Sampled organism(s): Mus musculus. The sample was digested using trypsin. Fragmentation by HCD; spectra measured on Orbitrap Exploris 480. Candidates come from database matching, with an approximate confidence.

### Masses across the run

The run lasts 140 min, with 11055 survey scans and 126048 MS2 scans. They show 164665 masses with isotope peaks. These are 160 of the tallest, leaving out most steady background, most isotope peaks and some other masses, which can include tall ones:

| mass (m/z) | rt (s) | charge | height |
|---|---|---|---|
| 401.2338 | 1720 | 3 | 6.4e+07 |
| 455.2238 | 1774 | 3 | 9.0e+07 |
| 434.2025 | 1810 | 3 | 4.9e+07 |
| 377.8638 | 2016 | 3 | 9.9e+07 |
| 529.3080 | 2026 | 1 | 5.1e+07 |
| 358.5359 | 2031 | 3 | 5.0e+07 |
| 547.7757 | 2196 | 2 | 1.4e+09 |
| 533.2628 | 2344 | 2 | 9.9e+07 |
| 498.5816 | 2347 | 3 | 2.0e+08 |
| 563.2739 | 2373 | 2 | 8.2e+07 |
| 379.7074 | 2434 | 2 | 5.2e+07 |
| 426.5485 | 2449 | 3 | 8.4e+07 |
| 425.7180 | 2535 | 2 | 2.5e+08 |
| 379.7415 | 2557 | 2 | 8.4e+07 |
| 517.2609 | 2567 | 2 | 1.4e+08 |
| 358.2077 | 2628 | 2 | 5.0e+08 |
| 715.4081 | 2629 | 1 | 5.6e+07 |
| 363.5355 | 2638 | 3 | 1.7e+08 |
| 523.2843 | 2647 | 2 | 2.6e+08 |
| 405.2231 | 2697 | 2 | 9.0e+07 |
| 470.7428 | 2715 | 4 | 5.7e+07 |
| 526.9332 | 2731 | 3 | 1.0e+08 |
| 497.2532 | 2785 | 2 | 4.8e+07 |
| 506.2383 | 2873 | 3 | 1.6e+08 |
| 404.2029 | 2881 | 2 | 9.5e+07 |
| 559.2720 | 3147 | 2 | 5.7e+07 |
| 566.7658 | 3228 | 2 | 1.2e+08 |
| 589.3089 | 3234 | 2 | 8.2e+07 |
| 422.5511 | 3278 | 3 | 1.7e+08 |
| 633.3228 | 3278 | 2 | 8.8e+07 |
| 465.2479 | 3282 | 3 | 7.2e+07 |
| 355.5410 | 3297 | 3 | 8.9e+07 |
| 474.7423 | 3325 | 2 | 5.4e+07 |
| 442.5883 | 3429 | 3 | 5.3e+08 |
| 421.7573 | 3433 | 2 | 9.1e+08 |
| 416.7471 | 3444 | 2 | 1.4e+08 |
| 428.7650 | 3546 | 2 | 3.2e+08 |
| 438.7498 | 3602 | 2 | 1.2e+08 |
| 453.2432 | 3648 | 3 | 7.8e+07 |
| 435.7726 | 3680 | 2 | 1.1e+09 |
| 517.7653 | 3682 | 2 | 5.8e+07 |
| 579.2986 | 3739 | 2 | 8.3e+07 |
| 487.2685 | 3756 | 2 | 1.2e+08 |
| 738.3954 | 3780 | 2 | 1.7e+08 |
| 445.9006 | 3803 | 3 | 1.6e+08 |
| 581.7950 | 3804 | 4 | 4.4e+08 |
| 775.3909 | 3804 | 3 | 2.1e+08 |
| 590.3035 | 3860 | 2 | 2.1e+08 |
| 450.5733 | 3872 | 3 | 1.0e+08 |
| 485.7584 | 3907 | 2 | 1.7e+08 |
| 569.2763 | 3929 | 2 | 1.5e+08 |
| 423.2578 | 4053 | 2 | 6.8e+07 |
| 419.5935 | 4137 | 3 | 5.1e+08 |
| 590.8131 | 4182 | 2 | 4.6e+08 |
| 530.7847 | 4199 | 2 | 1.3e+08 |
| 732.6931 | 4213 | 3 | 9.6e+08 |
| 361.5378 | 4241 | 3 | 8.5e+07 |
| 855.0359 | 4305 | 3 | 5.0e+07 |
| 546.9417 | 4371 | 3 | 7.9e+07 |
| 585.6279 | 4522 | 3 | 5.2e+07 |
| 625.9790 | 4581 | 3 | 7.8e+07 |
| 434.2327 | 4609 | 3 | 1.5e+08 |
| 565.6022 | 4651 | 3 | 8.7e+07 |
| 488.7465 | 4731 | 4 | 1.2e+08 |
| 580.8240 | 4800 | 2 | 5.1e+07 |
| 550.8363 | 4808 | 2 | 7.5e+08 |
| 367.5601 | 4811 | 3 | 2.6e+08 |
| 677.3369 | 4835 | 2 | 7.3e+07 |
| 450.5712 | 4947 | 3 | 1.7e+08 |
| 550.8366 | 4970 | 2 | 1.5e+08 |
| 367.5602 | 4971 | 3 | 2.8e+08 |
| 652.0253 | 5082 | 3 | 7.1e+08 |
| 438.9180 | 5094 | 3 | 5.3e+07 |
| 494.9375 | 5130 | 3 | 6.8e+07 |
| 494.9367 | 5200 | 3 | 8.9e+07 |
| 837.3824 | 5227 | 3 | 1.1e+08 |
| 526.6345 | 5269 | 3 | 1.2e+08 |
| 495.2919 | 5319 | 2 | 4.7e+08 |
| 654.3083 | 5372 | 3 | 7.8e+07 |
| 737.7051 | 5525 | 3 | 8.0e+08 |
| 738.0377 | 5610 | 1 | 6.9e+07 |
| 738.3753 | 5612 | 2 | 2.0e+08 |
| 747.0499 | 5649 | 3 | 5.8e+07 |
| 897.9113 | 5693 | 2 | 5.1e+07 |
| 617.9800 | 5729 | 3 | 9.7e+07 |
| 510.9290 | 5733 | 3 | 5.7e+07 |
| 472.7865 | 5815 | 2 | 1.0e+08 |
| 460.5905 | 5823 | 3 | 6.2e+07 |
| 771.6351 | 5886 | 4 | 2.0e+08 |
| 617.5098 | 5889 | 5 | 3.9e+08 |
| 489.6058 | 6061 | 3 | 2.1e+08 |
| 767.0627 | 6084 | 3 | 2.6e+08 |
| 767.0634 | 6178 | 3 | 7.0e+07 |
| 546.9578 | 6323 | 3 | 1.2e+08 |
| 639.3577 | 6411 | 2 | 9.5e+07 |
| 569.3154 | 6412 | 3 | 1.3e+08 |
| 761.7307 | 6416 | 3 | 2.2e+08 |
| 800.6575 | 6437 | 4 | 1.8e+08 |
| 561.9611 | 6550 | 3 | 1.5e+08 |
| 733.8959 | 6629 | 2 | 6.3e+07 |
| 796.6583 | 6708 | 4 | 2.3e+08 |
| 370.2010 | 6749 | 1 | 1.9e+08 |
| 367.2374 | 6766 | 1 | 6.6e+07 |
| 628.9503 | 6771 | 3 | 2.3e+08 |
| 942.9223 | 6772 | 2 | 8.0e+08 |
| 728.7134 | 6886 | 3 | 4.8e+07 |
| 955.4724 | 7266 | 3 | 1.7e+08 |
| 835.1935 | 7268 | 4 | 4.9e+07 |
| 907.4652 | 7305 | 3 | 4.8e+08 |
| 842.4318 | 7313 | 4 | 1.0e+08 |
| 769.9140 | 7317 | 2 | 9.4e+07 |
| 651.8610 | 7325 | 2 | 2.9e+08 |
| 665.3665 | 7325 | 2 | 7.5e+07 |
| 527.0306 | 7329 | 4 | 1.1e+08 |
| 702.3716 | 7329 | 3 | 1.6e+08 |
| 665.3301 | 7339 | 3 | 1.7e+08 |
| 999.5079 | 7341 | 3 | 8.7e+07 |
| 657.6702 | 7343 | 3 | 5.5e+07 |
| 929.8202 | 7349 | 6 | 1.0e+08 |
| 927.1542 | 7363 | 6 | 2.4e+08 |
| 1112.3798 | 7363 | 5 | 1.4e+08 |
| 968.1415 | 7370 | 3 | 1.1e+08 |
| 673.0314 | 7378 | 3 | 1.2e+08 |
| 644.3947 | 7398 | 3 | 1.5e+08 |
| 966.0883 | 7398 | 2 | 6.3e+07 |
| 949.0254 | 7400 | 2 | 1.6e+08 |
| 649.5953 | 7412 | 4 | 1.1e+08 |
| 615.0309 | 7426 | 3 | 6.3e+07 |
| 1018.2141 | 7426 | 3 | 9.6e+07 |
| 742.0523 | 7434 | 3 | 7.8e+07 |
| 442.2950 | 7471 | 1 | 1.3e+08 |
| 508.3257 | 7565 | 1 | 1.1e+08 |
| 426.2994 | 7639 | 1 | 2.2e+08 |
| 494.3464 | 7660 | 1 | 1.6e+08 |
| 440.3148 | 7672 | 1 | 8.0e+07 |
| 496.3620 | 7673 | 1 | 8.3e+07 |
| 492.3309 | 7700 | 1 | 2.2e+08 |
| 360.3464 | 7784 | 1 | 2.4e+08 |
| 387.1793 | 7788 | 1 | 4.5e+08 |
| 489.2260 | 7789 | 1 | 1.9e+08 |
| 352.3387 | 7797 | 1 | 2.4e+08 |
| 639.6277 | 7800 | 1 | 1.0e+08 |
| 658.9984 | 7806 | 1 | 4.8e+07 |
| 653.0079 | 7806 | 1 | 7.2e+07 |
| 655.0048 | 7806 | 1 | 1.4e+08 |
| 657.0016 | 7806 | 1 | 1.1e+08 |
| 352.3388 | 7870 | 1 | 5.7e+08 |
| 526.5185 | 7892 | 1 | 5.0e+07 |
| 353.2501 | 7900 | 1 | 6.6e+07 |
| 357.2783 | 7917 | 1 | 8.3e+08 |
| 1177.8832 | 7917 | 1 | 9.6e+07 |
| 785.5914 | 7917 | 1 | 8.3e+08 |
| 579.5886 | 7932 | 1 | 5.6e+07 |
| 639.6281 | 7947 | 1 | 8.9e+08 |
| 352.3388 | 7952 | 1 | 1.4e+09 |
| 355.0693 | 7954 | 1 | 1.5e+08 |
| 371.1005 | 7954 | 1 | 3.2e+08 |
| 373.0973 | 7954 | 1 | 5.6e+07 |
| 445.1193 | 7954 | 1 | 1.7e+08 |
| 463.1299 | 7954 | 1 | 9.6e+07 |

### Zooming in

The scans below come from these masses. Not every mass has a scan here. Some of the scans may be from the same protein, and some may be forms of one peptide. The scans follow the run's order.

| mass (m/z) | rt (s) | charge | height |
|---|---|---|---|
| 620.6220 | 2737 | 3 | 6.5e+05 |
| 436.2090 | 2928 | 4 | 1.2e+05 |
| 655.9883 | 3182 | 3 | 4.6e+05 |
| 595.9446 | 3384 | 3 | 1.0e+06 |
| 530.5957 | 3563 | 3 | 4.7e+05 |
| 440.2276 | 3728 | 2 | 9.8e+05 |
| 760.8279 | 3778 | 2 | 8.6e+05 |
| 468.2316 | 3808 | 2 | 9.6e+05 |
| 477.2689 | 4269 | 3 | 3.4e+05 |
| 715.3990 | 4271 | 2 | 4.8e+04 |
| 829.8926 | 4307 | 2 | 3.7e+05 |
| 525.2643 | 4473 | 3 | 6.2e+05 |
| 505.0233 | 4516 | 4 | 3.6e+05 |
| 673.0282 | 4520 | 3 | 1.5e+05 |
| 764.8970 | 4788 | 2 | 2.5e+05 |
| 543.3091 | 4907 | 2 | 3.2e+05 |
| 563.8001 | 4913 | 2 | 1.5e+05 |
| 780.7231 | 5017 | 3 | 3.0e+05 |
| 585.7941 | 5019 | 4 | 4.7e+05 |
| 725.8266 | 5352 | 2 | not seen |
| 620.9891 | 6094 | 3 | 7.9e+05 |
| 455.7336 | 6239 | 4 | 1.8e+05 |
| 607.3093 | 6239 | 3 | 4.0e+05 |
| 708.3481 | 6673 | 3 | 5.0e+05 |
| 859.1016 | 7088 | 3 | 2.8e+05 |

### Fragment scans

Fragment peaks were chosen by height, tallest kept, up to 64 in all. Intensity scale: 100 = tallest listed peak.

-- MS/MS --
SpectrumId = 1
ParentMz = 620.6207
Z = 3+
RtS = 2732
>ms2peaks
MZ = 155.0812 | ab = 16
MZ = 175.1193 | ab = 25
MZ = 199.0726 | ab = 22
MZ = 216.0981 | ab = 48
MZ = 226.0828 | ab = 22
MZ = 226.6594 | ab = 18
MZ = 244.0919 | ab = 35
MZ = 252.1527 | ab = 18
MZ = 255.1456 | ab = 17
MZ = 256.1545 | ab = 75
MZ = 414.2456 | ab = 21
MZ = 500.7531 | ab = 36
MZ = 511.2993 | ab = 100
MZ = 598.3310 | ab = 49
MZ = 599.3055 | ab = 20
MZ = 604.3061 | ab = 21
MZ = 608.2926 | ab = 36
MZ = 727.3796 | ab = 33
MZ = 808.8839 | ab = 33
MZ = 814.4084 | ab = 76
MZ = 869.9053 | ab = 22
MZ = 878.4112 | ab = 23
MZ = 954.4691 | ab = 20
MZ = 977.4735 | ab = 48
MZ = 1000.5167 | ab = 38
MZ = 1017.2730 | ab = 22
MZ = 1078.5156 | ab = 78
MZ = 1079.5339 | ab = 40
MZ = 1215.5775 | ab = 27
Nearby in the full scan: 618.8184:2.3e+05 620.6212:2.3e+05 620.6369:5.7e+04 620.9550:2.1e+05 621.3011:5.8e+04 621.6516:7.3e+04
Fragment ions: 175.1193 = y1, 414.2456 = y4, 511.2993 = y5, 256.1545 = y5++, 598.3310 = y6, 727.3796 = y7, 814.4084 = y8, 977.4735 = y9, 1078.5156 = y10, 1215.5775 = y11, 608.2926 = y11++, 808.8839 = y15++, 244.0919 = b2, 255.1456 = y2-NH3, 226.0828 = b2-H2O, 216.0981 = a2
Likeliest peptide: NESNSLHTYSESPAAPR (prob. 0.99)
Source protein: C-type lectin domain family 4 member A (Clec4a, Q9QZ15)

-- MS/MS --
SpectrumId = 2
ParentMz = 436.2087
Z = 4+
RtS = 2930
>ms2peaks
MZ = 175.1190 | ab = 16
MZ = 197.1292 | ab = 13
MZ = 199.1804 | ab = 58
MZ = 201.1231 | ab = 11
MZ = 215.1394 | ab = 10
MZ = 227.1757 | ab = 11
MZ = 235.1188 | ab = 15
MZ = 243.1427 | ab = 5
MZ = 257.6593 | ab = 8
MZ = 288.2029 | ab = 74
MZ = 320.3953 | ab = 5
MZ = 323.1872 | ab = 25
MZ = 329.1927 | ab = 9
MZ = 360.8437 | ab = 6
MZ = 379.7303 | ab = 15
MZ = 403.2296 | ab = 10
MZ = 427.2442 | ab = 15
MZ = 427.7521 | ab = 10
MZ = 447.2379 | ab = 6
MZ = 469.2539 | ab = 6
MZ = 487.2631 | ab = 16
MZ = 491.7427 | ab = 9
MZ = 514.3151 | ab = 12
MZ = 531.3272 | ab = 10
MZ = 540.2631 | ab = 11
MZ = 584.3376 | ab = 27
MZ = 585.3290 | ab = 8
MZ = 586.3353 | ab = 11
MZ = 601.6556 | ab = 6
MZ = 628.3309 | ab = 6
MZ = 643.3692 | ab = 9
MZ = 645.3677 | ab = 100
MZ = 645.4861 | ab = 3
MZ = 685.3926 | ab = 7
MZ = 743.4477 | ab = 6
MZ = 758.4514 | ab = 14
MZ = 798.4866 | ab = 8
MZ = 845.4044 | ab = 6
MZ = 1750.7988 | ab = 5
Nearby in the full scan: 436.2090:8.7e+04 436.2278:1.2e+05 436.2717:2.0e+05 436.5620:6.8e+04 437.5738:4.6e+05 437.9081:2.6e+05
Fragment ions: 175.1190 = y1, 514.3151 = y5, 257.6593 = y5++, 845.4044 = y8, 491.7427 = y9++, 540.2631 = y10++, 215.1394 = a2
Likeliest peptide: ELGDFTPHDSEPGKGR (prob. 0.90)
Source protein: PAX3- and PAX7-binding protein 1 (Paxbp1, P58501)

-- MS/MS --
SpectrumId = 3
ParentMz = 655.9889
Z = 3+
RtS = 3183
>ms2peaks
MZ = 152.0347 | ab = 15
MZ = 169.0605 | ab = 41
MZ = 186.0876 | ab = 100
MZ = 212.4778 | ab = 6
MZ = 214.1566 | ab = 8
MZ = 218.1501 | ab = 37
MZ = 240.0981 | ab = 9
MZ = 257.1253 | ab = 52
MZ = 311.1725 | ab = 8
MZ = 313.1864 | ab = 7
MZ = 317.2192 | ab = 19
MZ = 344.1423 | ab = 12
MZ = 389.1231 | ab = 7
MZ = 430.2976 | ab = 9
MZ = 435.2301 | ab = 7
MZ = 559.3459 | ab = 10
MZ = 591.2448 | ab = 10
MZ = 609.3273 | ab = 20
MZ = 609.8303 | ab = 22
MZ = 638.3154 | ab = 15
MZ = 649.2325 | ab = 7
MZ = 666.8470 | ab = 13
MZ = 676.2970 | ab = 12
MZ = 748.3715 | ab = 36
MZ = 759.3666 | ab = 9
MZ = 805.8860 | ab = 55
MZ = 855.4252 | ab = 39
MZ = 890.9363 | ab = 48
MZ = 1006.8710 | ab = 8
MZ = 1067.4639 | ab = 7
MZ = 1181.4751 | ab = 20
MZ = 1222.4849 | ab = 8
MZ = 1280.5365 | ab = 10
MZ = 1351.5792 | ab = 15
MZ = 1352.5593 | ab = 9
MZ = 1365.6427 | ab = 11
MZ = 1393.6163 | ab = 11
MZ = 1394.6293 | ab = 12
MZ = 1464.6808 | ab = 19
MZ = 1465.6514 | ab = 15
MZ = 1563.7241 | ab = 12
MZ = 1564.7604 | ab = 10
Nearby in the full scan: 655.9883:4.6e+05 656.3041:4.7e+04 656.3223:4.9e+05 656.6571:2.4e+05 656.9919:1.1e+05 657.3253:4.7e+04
Fragment ions: 218.1501 = y2, 317.2192 = y3, 430.2976 = y4, 559.3459 = y5, 609.3273 = y11++, 666.8470 = y12++, 748.3715 = y13++, 805.8860 = y14++, 855.4252 = y15++, 890.9363 = y16++, 186.0876 = b2, 257.1253 = b3, 169.0605 = b2-NH3, 240.0981 = b3-NH3, 609.8303 = y11++ iso1
Likeliest peptide: GQAVDYDGSRTQEEIVAK (prob. 0.99)
Source protein: Protein disulfide-isomerase A4 (Pdia4, P08003)

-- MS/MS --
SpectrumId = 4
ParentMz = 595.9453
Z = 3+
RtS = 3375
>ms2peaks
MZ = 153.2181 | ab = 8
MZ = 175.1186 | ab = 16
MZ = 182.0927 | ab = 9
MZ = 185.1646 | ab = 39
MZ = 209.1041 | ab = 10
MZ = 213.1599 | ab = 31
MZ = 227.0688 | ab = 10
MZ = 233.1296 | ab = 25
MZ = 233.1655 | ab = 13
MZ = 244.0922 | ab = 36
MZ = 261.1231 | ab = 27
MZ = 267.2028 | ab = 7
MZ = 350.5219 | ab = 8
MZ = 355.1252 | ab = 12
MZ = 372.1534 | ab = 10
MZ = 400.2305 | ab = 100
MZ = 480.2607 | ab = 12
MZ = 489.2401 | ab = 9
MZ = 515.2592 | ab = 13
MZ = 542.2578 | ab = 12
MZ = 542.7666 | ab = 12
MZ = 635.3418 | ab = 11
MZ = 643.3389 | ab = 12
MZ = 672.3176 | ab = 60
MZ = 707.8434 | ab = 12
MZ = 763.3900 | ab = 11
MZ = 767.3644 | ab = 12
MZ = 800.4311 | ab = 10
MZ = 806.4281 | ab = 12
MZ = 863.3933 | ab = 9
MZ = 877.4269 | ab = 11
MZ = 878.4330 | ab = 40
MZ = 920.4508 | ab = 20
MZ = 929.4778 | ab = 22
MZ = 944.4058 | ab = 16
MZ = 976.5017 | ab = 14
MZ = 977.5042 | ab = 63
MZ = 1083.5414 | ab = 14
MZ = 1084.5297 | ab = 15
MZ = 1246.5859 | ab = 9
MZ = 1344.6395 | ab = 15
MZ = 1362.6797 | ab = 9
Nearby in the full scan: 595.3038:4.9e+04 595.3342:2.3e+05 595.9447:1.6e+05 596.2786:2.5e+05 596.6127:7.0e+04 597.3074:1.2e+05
Fragment ions: 175.1186 = y1, 400.2305 = y4, 515.2592 = y5, 806.4281 = y7, 920.4508 = y8, 1083.5414 = y9, 542.2578 = y9++, 1246.5859 = y10, 672.3176 = y11++, 707.8434 = y12++, 244.0922 = b2, 372.1534 = b3, 227.0688 = b2-NH3, 355.1252 = b3-NH3, 233.1296 = internal-PY-CO, 261.1231 = internal-PY
Likeliest peptide: DQQAPYYNYKDPAGR (prob. 0.99)
Source protein: Di-N-acetylchitobiase (Ctbs, Q8R242)

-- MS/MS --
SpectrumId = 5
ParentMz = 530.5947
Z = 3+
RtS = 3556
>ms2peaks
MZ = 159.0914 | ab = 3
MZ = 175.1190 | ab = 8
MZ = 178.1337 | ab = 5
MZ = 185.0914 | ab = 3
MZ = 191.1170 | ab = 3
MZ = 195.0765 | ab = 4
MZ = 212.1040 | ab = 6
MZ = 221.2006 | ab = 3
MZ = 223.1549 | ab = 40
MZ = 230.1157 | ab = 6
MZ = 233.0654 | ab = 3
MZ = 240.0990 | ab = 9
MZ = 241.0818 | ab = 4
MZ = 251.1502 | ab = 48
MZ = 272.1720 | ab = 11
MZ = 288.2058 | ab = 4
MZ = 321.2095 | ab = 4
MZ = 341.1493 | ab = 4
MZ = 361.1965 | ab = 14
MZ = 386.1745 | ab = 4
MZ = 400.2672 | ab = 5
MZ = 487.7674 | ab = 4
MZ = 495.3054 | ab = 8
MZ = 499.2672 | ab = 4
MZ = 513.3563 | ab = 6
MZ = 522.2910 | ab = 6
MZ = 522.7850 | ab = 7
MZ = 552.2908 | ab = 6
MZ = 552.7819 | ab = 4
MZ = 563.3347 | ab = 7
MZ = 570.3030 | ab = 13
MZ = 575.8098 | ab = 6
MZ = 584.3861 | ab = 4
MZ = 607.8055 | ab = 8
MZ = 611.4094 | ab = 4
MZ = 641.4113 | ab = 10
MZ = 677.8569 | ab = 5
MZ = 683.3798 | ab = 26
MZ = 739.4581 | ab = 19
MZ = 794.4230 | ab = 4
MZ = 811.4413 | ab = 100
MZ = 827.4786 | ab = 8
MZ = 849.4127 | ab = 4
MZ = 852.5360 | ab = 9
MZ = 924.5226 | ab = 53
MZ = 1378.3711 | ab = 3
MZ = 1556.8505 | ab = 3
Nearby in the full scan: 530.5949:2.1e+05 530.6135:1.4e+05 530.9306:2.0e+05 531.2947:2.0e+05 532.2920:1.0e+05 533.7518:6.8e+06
Fragment ions: 175.1190 = y1, 272.1720 = y2, 400.2672 = y3, 513.3563 = y4, 584.3861 = y5, 641.4113 = y6, 321.2095 = y6++, 487.7674 = y8++, 552.2908 = y9++, 607.8055 = y10-NH3++, 240.0990 = b2-H2O, 241.0818 = b2-NH3, 341.1493 = b3-H2O, 230.1157 = a2, 159.0914 = immonium W
Likeliest peptide: EQTQEM[+15.9949]WGALKPR (prob. 0.99)
Source protein: Di-N-acetylchitobiase (Ctbs, Q8R242)

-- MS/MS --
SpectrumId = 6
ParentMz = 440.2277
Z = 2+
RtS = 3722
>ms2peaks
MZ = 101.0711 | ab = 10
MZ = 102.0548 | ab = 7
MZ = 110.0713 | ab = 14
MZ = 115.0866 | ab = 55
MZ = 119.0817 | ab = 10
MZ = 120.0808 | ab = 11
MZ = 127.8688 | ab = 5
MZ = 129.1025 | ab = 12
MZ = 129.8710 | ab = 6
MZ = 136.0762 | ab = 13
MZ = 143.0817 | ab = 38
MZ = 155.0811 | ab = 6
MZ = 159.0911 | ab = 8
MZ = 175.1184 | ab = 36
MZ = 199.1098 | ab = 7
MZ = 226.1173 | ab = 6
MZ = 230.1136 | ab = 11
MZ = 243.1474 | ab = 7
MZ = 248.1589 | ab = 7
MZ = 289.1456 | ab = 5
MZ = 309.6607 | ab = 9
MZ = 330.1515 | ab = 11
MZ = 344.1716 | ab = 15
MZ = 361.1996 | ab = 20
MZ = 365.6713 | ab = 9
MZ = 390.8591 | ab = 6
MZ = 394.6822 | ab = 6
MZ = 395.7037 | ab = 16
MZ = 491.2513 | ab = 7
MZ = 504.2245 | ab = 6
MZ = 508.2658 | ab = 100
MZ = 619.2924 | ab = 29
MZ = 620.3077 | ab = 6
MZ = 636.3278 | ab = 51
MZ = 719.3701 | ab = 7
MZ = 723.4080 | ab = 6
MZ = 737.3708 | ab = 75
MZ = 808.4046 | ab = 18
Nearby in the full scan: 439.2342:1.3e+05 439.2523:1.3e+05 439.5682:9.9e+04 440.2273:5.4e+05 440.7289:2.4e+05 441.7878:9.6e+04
Fragment ions: 175.1184 = y1, 361.1996 = y2, 508.2658 = y3, 636.3278 = y4, 737.3708 = y5, 808.4046 = y6, 143.0817 = b2, 344.1716 = y2-NH3, 619.2924 = y4-NH3, 719.3701 = y5-H2O, 395.7037 = y6-H2O++, 226.1173 = b3-H2O, 115.0866 = a2, 230.1136 = internal-TQ, 101.0711 = immonium Q, 120.0808 = immonium F, 159.0911 = immonium W
Likeliest peptide: AATQFWR (prob. 0.99)
Source protein: Protein disulfide-isomerase A4 (Pdia4, P08003)

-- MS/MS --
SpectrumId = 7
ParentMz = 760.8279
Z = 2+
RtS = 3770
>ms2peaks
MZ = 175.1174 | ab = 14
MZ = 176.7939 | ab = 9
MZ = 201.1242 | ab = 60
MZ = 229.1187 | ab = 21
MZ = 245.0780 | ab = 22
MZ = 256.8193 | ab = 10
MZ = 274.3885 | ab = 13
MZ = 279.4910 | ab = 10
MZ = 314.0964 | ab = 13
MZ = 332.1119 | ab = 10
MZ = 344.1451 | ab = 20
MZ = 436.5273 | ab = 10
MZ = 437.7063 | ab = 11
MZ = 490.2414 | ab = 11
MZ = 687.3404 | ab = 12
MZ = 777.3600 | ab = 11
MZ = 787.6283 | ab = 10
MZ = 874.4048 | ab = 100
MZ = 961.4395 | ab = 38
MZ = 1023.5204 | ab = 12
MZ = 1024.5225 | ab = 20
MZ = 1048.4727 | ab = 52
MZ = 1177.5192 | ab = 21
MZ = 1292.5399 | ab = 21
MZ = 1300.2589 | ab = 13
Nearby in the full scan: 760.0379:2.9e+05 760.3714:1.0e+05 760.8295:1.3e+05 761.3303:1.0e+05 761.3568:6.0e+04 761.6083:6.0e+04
Fragment ions: 175.1174 = y1, 490.2414 = y3, 777.3600 = y6, 874.4048 = y7, 437.7063 = y7++, 961.4395 = y8, 1048.4727 = y9, 1177.5192 = y10, 1292.5399 = y11, 229.1187 = b2, 344.1451 = b3, 201.1242 = a2, 245.0780 = internal-DE, 314.0964 = internal-DES-H2O, 332.1119 = internal-DES
Likeliest peptide: DIDESSPGTEWER (prob. 0.99)
Source protein: Clathrin light chain A (Clta, O08585)

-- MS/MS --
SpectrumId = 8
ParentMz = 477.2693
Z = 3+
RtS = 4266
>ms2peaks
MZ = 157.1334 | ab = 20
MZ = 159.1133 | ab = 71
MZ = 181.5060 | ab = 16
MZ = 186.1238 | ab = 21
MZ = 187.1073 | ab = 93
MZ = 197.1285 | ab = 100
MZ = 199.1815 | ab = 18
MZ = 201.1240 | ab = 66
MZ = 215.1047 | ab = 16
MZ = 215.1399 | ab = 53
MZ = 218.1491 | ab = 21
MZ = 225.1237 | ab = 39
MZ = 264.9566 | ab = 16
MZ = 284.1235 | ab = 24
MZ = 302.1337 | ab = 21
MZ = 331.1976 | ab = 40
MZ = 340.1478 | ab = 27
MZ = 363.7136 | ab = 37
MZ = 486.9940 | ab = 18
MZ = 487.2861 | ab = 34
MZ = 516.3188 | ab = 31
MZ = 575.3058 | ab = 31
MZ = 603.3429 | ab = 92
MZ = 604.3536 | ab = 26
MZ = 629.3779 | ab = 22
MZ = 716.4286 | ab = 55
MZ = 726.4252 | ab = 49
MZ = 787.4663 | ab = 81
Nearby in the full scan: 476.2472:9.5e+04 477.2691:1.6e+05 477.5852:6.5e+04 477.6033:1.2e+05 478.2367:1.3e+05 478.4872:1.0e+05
Fragment ions: 331.1976 = y3, 516.3188 = y5, 603.3429 = y6, 716.4286 = y7, 787.4663 = y8, 487.2861 = y10++, 225.1237 = b2-H2O, 340.1478 = b3-H2O, 215.1399 = a2, 284.1235 = internal-DVS-H2O, 302.1337 = internal-DVS
Likeliest peptide: ELDVSVALSGKPSK (prob. 0.90)
Source protein: WD repeat- and FYVE domain-containing protein 4 (Wdfy4, E9Q2M9)

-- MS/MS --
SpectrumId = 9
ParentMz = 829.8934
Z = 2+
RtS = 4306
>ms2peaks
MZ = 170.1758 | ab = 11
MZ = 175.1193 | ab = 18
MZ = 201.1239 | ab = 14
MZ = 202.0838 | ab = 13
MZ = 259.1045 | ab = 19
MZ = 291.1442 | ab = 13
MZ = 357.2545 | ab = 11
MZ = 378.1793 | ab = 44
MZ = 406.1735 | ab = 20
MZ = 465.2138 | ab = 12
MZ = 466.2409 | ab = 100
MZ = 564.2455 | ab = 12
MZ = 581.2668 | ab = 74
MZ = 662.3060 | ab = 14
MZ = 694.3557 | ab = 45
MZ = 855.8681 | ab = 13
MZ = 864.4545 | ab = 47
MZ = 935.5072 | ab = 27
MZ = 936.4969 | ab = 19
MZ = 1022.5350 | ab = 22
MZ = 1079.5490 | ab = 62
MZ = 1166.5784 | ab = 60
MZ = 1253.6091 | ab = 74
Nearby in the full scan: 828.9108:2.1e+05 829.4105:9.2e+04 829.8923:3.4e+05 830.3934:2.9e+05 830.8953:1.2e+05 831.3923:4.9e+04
Fragment ions: -
Likeliest peptide: no confident match

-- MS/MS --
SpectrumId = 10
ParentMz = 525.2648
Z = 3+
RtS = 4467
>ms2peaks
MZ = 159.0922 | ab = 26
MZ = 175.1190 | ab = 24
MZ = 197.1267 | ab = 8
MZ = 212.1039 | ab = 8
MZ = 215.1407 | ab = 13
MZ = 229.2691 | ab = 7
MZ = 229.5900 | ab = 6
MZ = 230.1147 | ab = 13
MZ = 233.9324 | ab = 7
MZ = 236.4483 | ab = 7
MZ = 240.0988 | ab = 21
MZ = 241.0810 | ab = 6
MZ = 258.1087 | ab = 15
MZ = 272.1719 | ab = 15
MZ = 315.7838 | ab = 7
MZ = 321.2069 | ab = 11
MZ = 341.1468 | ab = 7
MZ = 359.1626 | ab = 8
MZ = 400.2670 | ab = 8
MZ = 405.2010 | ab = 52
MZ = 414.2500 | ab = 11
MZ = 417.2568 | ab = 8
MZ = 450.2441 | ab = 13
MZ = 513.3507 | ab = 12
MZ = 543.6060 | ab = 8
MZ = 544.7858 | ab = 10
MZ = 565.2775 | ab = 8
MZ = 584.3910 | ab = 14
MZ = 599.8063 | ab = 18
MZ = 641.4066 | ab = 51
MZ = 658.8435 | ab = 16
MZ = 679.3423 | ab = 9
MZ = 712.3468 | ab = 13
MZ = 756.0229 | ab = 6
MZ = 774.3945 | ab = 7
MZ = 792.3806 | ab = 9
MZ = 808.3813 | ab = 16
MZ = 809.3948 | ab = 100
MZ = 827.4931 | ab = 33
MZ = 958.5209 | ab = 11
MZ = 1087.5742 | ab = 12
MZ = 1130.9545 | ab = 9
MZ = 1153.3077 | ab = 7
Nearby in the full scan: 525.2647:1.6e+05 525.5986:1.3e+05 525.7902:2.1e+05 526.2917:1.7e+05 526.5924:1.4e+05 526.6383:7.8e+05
Relative to scan 5, this peptide measures about 15.99 Da lighter. Recurring here: scan 5's y1, y2, y3, y4, y5, y6 and y6++.
Fragment ions: 175.1190 = y1, 272.1719 = y2, 400.2670 = y3, 513.3507 = y4, 584.3910 = y5, 641.4066 = y6, 321.2069 = y6++, 827.4931 = y7, 414.2500 = y7++, 958.5209 = y8, 1087.5742 = y9, 658.8435 = y11++, 258.1087 = b2, 359.1626 = b3, 599.8063 = y10-NH3++, 240.0988 = b2-H2O, 241.0810 = b2-NH3, 341.1468 = b3-H2O, 230.1147 = a2, 159.0922 = immonium W
Likeliest peptide: EQTQEMWGALKPR (prob. 0.99)
Source protein: Di-N-acetylchitobiase (Ctbs, Q8R242)

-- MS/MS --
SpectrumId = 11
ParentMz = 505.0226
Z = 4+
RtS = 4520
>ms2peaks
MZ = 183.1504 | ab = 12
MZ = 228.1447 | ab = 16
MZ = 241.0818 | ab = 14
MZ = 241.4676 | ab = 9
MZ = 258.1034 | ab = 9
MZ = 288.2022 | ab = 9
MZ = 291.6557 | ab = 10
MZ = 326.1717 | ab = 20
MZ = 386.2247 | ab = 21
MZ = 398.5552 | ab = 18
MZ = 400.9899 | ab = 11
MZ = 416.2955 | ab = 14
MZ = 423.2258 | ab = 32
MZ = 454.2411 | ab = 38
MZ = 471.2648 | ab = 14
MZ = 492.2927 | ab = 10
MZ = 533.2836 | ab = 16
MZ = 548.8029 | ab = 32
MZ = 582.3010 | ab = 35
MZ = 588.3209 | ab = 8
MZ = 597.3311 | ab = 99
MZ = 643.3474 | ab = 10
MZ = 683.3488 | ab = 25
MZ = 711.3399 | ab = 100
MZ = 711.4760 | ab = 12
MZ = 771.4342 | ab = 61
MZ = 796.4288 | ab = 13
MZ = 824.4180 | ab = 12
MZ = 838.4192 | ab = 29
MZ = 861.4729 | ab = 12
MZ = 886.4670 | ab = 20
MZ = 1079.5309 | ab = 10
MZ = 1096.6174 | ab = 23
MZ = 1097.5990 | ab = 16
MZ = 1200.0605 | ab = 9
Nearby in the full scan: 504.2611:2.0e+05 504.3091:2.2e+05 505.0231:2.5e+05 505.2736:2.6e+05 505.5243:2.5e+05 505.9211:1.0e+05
Fragment ions: 416.2955 = y3, 771.4342 = y6, 386.2247 = y6++, 886.4670 = y7, 1096.6174 = y9, 548.8029 = y9++, 597.3311 = y10++, 398.5552 = y10+++, 228.1447 = b2, 454.2411 = b4, 582.3010 = b5, 291.6557 = b5++, 711.3399 = b6, 824.4180 = b7, 588.3209 = y10-H2O++, 838.4192 = y14-NH3++, 683.3488 = a6, 796.4288 = a7, 326.1717 = internal-PLD, 423.2258 = internal-PPLD
Likeliest peptide: RAPEQELPPLDPEEIRK (prob. 0.99)
Source protein: Ribonucleoprotein PTB-binding 1 (Raver1, Q9CW46)

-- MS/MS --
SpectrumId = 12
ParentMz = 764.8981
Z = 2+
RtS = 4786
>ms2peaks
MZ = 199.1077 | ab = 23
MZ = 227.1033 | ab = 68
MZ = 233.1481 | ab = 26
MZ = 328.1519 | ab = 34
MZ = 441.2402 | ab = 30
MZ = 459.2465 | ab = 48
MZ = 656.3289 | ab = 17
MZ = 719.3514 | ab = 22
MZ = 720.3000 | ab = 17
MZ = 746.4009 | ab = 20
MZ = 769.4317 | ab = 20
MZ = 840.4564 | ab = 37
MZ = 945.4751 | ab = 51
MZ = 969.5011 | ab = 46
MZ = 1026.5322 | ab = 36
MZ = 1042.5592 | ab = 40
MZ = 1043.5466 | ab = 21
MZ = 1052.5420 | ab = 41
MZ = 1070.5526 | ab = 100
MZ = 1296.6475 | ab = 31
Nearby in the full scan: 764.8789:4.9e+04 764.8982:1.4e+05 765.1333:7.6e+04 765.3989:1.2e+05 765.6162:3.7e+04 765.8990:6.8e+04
Fragment ions: 233.1481 = y2, 459.2465 = y4, 656.3289 = b5, 769.4317 = b6, 840.4564 = b7, 969.5011 = b8, 1070.5526 = b9, 1296.6475 = b11, 441.2402 = y4-H2O, 1052.5420 = b9-H2O, 1042.5592 = a9, 199.1077 = internal-TP, 227.1033 = internal-PE, 328.1519 = internal-ETP
Likeliest peptide: QRLEEIAETPETI (prob. 0.99)
Source protein: Ras association domain-containing protein 2 (Rassf2, Q8BMS9)

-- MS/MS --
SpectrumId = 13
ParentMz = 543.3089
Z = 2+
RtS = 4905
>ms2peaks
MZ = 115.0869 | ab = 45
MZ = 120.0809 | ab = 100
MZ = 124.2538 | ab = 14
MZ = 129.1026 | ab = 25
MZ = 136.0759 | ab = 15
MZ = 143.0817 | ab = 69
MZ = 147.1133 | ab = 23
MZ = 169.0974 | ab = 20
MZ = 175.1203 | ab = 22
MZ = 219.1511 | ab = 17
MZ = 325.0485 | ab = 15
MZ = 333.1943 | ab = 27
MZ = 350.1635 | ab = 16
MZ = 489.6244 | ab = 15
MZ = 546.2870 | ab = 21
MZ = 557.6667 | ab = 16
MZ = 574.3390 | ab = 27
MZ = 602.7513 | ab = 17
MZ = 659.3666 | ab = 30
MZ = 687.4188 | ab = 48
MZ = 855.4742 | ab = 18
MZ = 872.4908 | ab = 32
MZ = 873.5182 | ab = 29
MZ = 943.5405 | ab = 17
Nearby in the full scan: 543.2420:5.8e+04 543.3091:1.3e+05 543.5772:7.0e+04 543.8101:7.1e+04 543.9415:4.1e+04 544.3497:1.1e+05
Fragment ions: 147.1133 = y1, 333.1943 = y2, 574.3390 = y4, 687.4188 = y5, 872.4908 = y7, 943.5405 = y8, 143.0817 = b2, 129.1026 = y1-H2O, 855.4742 = y7-NH3, 115.0869 = a2
Likeliest peptide: AAAGQLLQWK (prob. 0.99)
Source protein: WD repeat- and FYVE domain-containing protein 4 (Wdfy4, E9Q2M9)

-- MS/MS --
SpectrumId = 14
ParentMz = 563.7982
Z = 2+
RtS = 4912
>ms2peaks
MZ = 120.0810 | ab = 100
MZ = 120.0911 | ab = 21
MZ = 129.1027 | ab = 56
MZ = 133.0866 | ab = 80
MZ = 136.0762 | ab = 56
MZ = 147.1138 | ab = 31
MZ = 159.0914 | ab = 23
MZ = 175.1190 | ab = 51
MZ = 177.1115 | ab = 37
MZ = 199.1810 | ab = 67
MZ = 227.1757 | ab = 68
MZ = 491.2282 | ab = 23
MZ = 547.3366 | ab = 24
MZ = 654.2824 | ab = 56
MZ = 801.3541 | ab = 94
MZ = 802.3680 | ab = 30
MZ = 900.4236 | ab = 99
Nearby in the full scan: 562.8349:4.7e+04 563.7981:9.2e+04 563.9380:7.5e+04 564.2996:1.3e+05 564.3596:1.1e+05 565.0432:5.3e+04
Fragment ions: 175.1190 = y1, 654.2824 = y5, 801.3541 = y6, 900.4236 = y7, 227.1757 = b2, 199.1810 = a2, 120.0810 = immonium F, 136.0762 = immonium Y
Likeliest peptide: LLVFYNSDR (prob. 0.99)
Source protein: WD repeat- and FYVE domain-containing protein 4 (Wdfy4, E9Q2M9)

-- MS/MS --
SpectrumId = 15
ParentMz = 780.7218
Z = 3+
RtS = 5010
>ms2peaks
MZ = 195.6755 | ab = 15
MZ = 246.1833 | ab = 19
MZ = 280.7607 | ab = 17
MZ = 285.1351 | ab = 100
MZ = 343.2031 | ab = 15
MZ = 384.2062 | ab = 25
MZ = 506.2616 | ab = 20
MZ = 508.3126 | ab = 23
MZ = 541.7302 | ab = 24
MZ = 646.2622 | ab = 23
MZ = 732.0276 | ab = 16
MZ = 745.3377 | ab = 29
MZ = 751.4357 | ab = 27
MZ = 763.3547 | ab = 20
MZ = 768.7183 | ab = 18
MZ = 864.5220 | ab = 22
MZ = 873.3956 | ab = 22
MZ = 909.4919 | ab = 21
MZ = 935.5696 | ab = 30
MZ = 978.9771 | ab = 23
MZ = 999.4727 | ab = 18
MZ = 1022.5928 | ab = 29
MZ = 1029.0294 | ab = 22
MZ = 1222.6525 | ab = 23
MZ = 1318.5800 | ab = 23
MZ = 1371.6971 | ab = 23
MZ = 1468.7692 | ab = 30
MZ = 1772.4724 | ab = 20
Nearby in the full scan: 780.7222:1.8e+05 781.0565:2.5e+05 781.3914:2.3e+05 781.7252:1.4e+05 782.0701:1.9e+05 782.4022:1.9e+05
Fragment ions: 246.1833 = y2, 508.3126 = y4, 751.4357 = y6, 864.5220 = y7, 935.5696 = y8, 1022.5928 = y9, 1222.6525 = y11, 978.9771 = y18++, 285.1351 = b2, 384.2062 = b3, 646.2622 = b5, 745.3377 = b6, 873.3956 = b7, 1318.5800 = b12, 506.2616 = internal-KDYV
Likeliest peptide: FHVM[+15.9949]DVQGSTEASAIKDYVVK (prob. 0.99)
Source protein: Protein disulfide-isomerase A4 (Pdia4, P08003)

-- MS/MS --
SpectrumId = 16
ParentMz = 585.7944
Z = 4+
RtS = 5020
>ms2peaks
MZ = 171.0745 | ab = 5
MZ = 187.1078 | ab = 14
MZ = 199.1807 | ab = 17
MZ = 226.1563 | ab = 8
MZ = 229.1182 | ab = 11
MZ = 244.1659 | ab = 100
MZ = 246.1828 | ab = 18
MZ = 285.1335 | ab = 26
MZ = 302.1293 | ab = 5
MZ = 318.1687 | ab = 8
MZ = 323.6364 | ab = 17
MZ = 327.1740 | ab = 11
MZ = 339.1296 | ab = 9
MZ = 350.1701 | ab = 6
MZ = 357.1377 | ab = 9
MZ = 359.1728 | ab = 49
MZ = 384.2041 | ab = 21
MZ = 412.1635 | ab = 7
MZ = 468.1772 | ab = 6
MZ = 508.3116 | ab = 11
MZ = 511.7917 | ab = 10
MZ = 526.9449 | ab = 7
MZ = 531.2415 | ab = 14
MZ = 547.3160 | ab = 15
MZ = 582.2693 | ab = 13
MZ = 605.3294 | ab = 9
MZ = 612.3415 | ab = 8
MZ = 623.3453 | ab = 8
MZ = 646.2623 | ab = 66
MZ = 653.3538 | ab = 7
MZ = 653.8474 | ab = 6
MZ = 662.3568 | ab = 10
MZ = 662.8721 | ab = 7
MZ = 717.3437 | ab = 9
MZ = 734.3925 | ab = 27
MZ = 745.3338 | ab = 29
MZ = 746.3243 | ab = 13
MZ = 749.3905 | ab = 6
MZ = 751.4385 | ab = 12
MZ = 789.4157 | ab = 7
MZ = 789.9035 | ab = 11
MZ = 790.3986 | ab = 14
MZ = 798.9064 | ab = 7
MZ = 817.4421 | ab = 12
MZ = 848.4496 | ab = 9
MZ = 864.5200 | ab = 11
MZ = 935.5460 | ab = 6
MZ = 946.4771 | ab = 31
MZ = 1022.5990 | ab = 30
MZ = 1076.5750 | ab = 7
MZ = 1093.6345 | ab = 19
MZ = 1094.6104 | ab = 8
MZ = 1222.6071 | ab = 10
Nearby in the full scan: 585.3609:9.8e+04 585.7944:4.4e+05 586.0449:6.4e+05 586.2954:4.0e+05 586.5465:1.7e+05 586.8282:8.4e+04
Same neutral mass as scan 15, at another charge and at about the same time. The peaks in common include that scan's b3, b5, b6, y2, y4, y6, y7 and y9.
Fragment ions: 246.1828 = y2, 508.3116 = y4, 623.3453 = y5, 751.4385 = y6, 864.5200 = y7, 935.5460 = y8, 1022.5990 = y9, 511.7917 = y9++, 1093.6345 = y10, 547.3160 = y10++, 662.3568 = y12++, 734.3925 = y14++, 285.1335 = b2, 384.2041 = b3, 531.2415 = b4, 646.2623 = b5, 323.6364 = b5++, 745.3338 = b6, 605.3294 = y5-H2O, 653.3538 = y12-H2O++, 653.8474 = y12-NH3++, 789.4157 = y15-H2O++, 789.9035 = y15-NH3++, 582.2693 = b5-CH4SO, 717.3437 = a6, 790.3986 = y15-NH3++ iso1
Likeliest peptide: FHVM[+15.9949]DVQGSTEASAIKDYVVK (prob. 0.99)
Source protein: Protein disulfide-isomerase A4 (Pdia4, P08003)

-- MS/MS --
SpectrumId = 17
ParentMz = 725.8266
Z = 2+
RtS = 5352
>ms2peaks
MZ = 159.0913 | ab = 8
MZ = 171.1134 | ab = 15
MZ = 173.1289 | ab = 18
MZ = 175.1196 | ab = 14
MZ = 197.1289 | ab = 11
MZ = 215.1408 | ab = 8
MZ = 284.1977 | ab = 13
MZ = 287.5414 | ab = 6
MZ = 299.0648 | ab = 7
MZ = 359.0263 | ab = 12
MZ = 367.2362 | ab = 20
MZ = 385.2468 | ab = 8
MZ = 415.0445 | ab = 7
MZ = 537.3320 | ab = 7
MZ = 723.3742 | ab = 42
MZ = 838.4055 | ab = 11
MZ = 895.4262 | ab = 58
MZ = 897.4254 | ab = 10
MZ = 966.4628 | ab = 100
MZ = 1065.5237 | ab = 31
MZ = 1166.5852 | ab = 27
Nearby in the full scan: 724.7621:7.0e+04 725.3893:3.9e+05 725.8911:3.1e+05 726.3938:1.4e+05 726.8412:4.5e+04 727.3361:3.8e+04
Fragment ions: -
Likeliest peptide: none found

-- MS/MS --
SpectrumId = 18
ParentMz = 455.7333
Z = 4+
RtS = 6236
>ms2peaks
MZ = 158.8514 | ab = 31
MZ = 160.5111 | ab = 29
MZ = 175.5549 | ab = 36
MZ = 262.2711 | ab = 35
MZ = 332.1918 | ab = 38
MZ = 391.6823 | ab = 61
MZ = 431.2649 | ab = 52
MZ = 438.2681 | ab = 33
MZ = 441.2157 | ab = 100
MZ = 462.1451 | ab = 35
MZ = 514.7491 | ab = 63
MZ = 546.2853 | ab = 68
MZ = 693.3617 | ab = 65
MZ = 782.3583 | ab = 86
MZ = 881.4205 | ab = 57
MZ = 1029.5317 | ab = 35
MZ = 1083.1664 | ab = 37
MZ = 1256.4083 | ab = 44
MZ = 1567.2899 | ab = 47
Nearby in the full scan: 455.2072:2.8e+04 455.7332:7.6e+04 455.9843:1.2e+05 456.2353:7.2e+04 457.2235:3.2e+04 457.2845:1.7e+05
Fragment ions: 332.1918 = y3, 431.2649 = y4, 546.2853 = y5, 693.3617 = y6, 782.3583 = b6, 391.6823 = b6++, 881.4205 = b7, 441.2157 = b7++, 514.7491 = b8++
Likeliest peptide: HRPDFEVFVFDVGQK (prob. 0.99)
Source protein: Di-N-acetylchitobiase (Ctbs, Q8R242)

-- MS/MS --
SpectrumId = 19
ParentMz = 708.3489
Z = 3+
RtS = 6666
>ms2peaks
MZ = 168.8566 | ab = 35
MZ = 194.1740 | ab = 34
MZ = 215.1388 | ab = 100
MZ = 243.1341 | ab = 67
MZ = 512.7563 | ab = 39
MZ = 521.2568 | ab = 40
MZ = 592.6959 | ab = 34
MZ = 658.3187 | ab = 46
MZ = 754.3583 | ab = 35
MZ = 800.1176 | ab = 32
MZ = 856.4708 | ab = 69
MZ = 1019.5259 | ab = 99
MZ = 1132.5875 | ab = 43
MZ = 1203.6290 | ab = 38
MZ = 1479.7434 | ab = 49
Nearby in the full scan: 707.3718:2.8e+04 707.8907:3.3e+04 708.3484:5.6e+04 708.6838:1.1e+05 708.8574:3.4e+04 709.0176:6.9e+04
Fragment ions: 521.2568 = y5, 658.3187 = y6, 1019.5259 = y9, 1132.5875 = y10, 1203.6290 = y11, 1479.7434 = y13, 243.1341 = b2, 215.1388 = a2
Likeliest peptide: IENSAEEFALYVVHTSGEK (prob. 0.90)
Source protein: Ras association domain-containing protein 2 (Rassf2, Q8BMS9)

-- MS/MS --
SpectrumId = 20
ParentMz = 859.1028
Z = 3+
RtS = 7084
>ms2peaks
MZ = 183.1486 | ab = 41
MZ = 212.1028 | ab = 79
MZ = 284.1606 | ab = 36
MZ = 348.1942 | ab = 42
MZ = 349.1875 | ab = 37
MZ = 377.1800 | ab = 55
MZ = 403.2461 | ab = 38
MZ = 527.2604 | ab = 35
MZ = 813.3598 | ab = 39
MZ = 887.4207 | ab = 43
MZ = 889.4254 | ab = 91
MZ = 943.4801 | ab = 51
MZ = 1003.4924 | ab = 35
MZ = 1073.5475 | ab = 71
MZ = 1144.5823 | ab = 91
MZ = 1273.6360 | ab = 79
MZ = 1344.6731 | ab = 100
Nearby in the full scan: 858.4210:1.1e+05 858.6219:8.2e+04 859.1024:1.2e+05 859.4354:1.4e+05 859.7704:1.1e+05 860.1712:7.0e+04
Fragment ions: 527.2604 = y4, 889.4254 = y7, 1073.5475 = y9, 1144.5823 = y10, 1273.6360 = y11, 1344.6731 = y12, 377.1800 = b4, 212.1028 = b3-H2O, 349.1875 = a4
Likeliest peptide: GTAFVTLLNGEQAEAAINTFHQSR (prob. 0.90)
Source protein: Ribonucleoprotein PTB-binding 1 (Raver1, Q9CW46)

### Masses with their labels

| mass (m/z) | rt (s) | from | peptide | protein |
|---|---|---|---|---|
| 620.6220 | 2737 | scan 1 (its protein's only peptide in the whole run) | NESNSLHTYSESPAAPR | Clec4a (rests on one peptide) |
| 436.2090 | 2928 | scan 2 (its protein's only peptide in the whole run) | ELGDFTPHDSEPGKGR | Paxbp1 (rests on one peptide) |
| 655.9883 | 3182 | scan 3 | GQAVDYDGSRTQEEIVAK | Pdia4 |
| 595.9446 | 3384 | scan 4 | DQQAPYYNYKDPAGR | Ctbs |
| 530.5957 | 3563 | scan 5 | EQTQEM[+15.9949]WGALKPR | Ctbs |
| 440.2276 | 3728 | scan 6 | AATQFWR | Pdia4 |
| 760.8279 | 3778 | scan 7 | DIDESSPGTEWER | Clta |
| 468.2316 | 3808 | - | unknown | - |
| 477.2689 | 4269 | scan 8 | ELDVSVALSGKPSK | Wdfy4 |
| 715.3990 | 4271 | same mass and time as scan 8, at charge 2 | ELDVSVALSGKPSK | Wdfy4 |
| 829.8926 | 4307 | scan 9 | unknown | - |
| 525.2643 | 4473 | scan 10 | EQTQEMWGALKPR | Ctbs |
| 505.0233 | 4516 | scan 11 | RAPEQELPPLDPEEIRK | Raver1 |
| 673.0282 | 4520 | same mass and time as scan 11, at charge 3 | RAPEQELPPLDPEEIRK | Raver1 |
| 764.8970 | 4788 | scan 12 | QRLEEIAETPETI | Rassf2 |
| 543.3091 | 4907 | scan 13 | AAAGQLLQWK | Wdfy4 |
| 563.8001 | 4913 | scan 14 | LLVFYNSDR | Wdfy4 |
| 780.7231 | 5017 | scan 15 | FHVM[+15.9949]DVQGSTEASAIKDYVVK | Pdia4 |
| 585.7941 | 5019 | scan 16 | FHVM[+15.9949]DVQGSTEASAIKDYVVK | Pdia4 |
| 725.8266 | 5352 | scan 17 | unknown | - |
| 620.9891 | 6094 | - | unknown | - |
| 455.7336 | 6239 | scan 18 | HRPDFEVFVFDVGQK | Ctbs |
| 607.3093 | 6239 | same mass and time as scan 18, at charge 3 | HRPDFEVFVFDVGQK | Ctbs |
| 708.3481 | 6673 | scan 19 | IENSAEEFALYVVHTSGEK | Rassf2 |
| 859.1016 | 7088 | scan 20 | GTAFVTLLNGEQAEAAINTFHQSR | Raver1 |

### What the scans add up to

- Scans 3, 6, 15 and 16: 3 peptides of Protein disulfide-isomerase A4 (Pdia4, P08003). These scans cover residues 139-156, 364-384 and 422-428 of its 638 residues.
- Scans 4, 5, 10 and 18: 3 peptides of Di-N-acetylchitobiase (Ctbs, Q8R242). These scans cover residues 38-52, 294-308 and 353-365 of its 366 residues.
- Scans 8, 13 and 14: 3 peptides of WD repeat- and FYVE domain-containing protein 4 (Wdfy4, E9Q2M9). These scans cover residues 121-130, 2492-2500 and 3137-3150 of its 3183 residues.
- Scans 11 and 20: 2 peptides of Ribonucleoprotein PTB-binding 1 (Raver1, Q9CW46). These scans cover residues 30-46 and 94-117 of its 748 residues.
- Scans 12 and 19: 2 peptides of Ras association domain-containing protein 2 (Rassf2, Q8BMS9). These scans cover residues 214-232 and 314-326 of its 326 residues.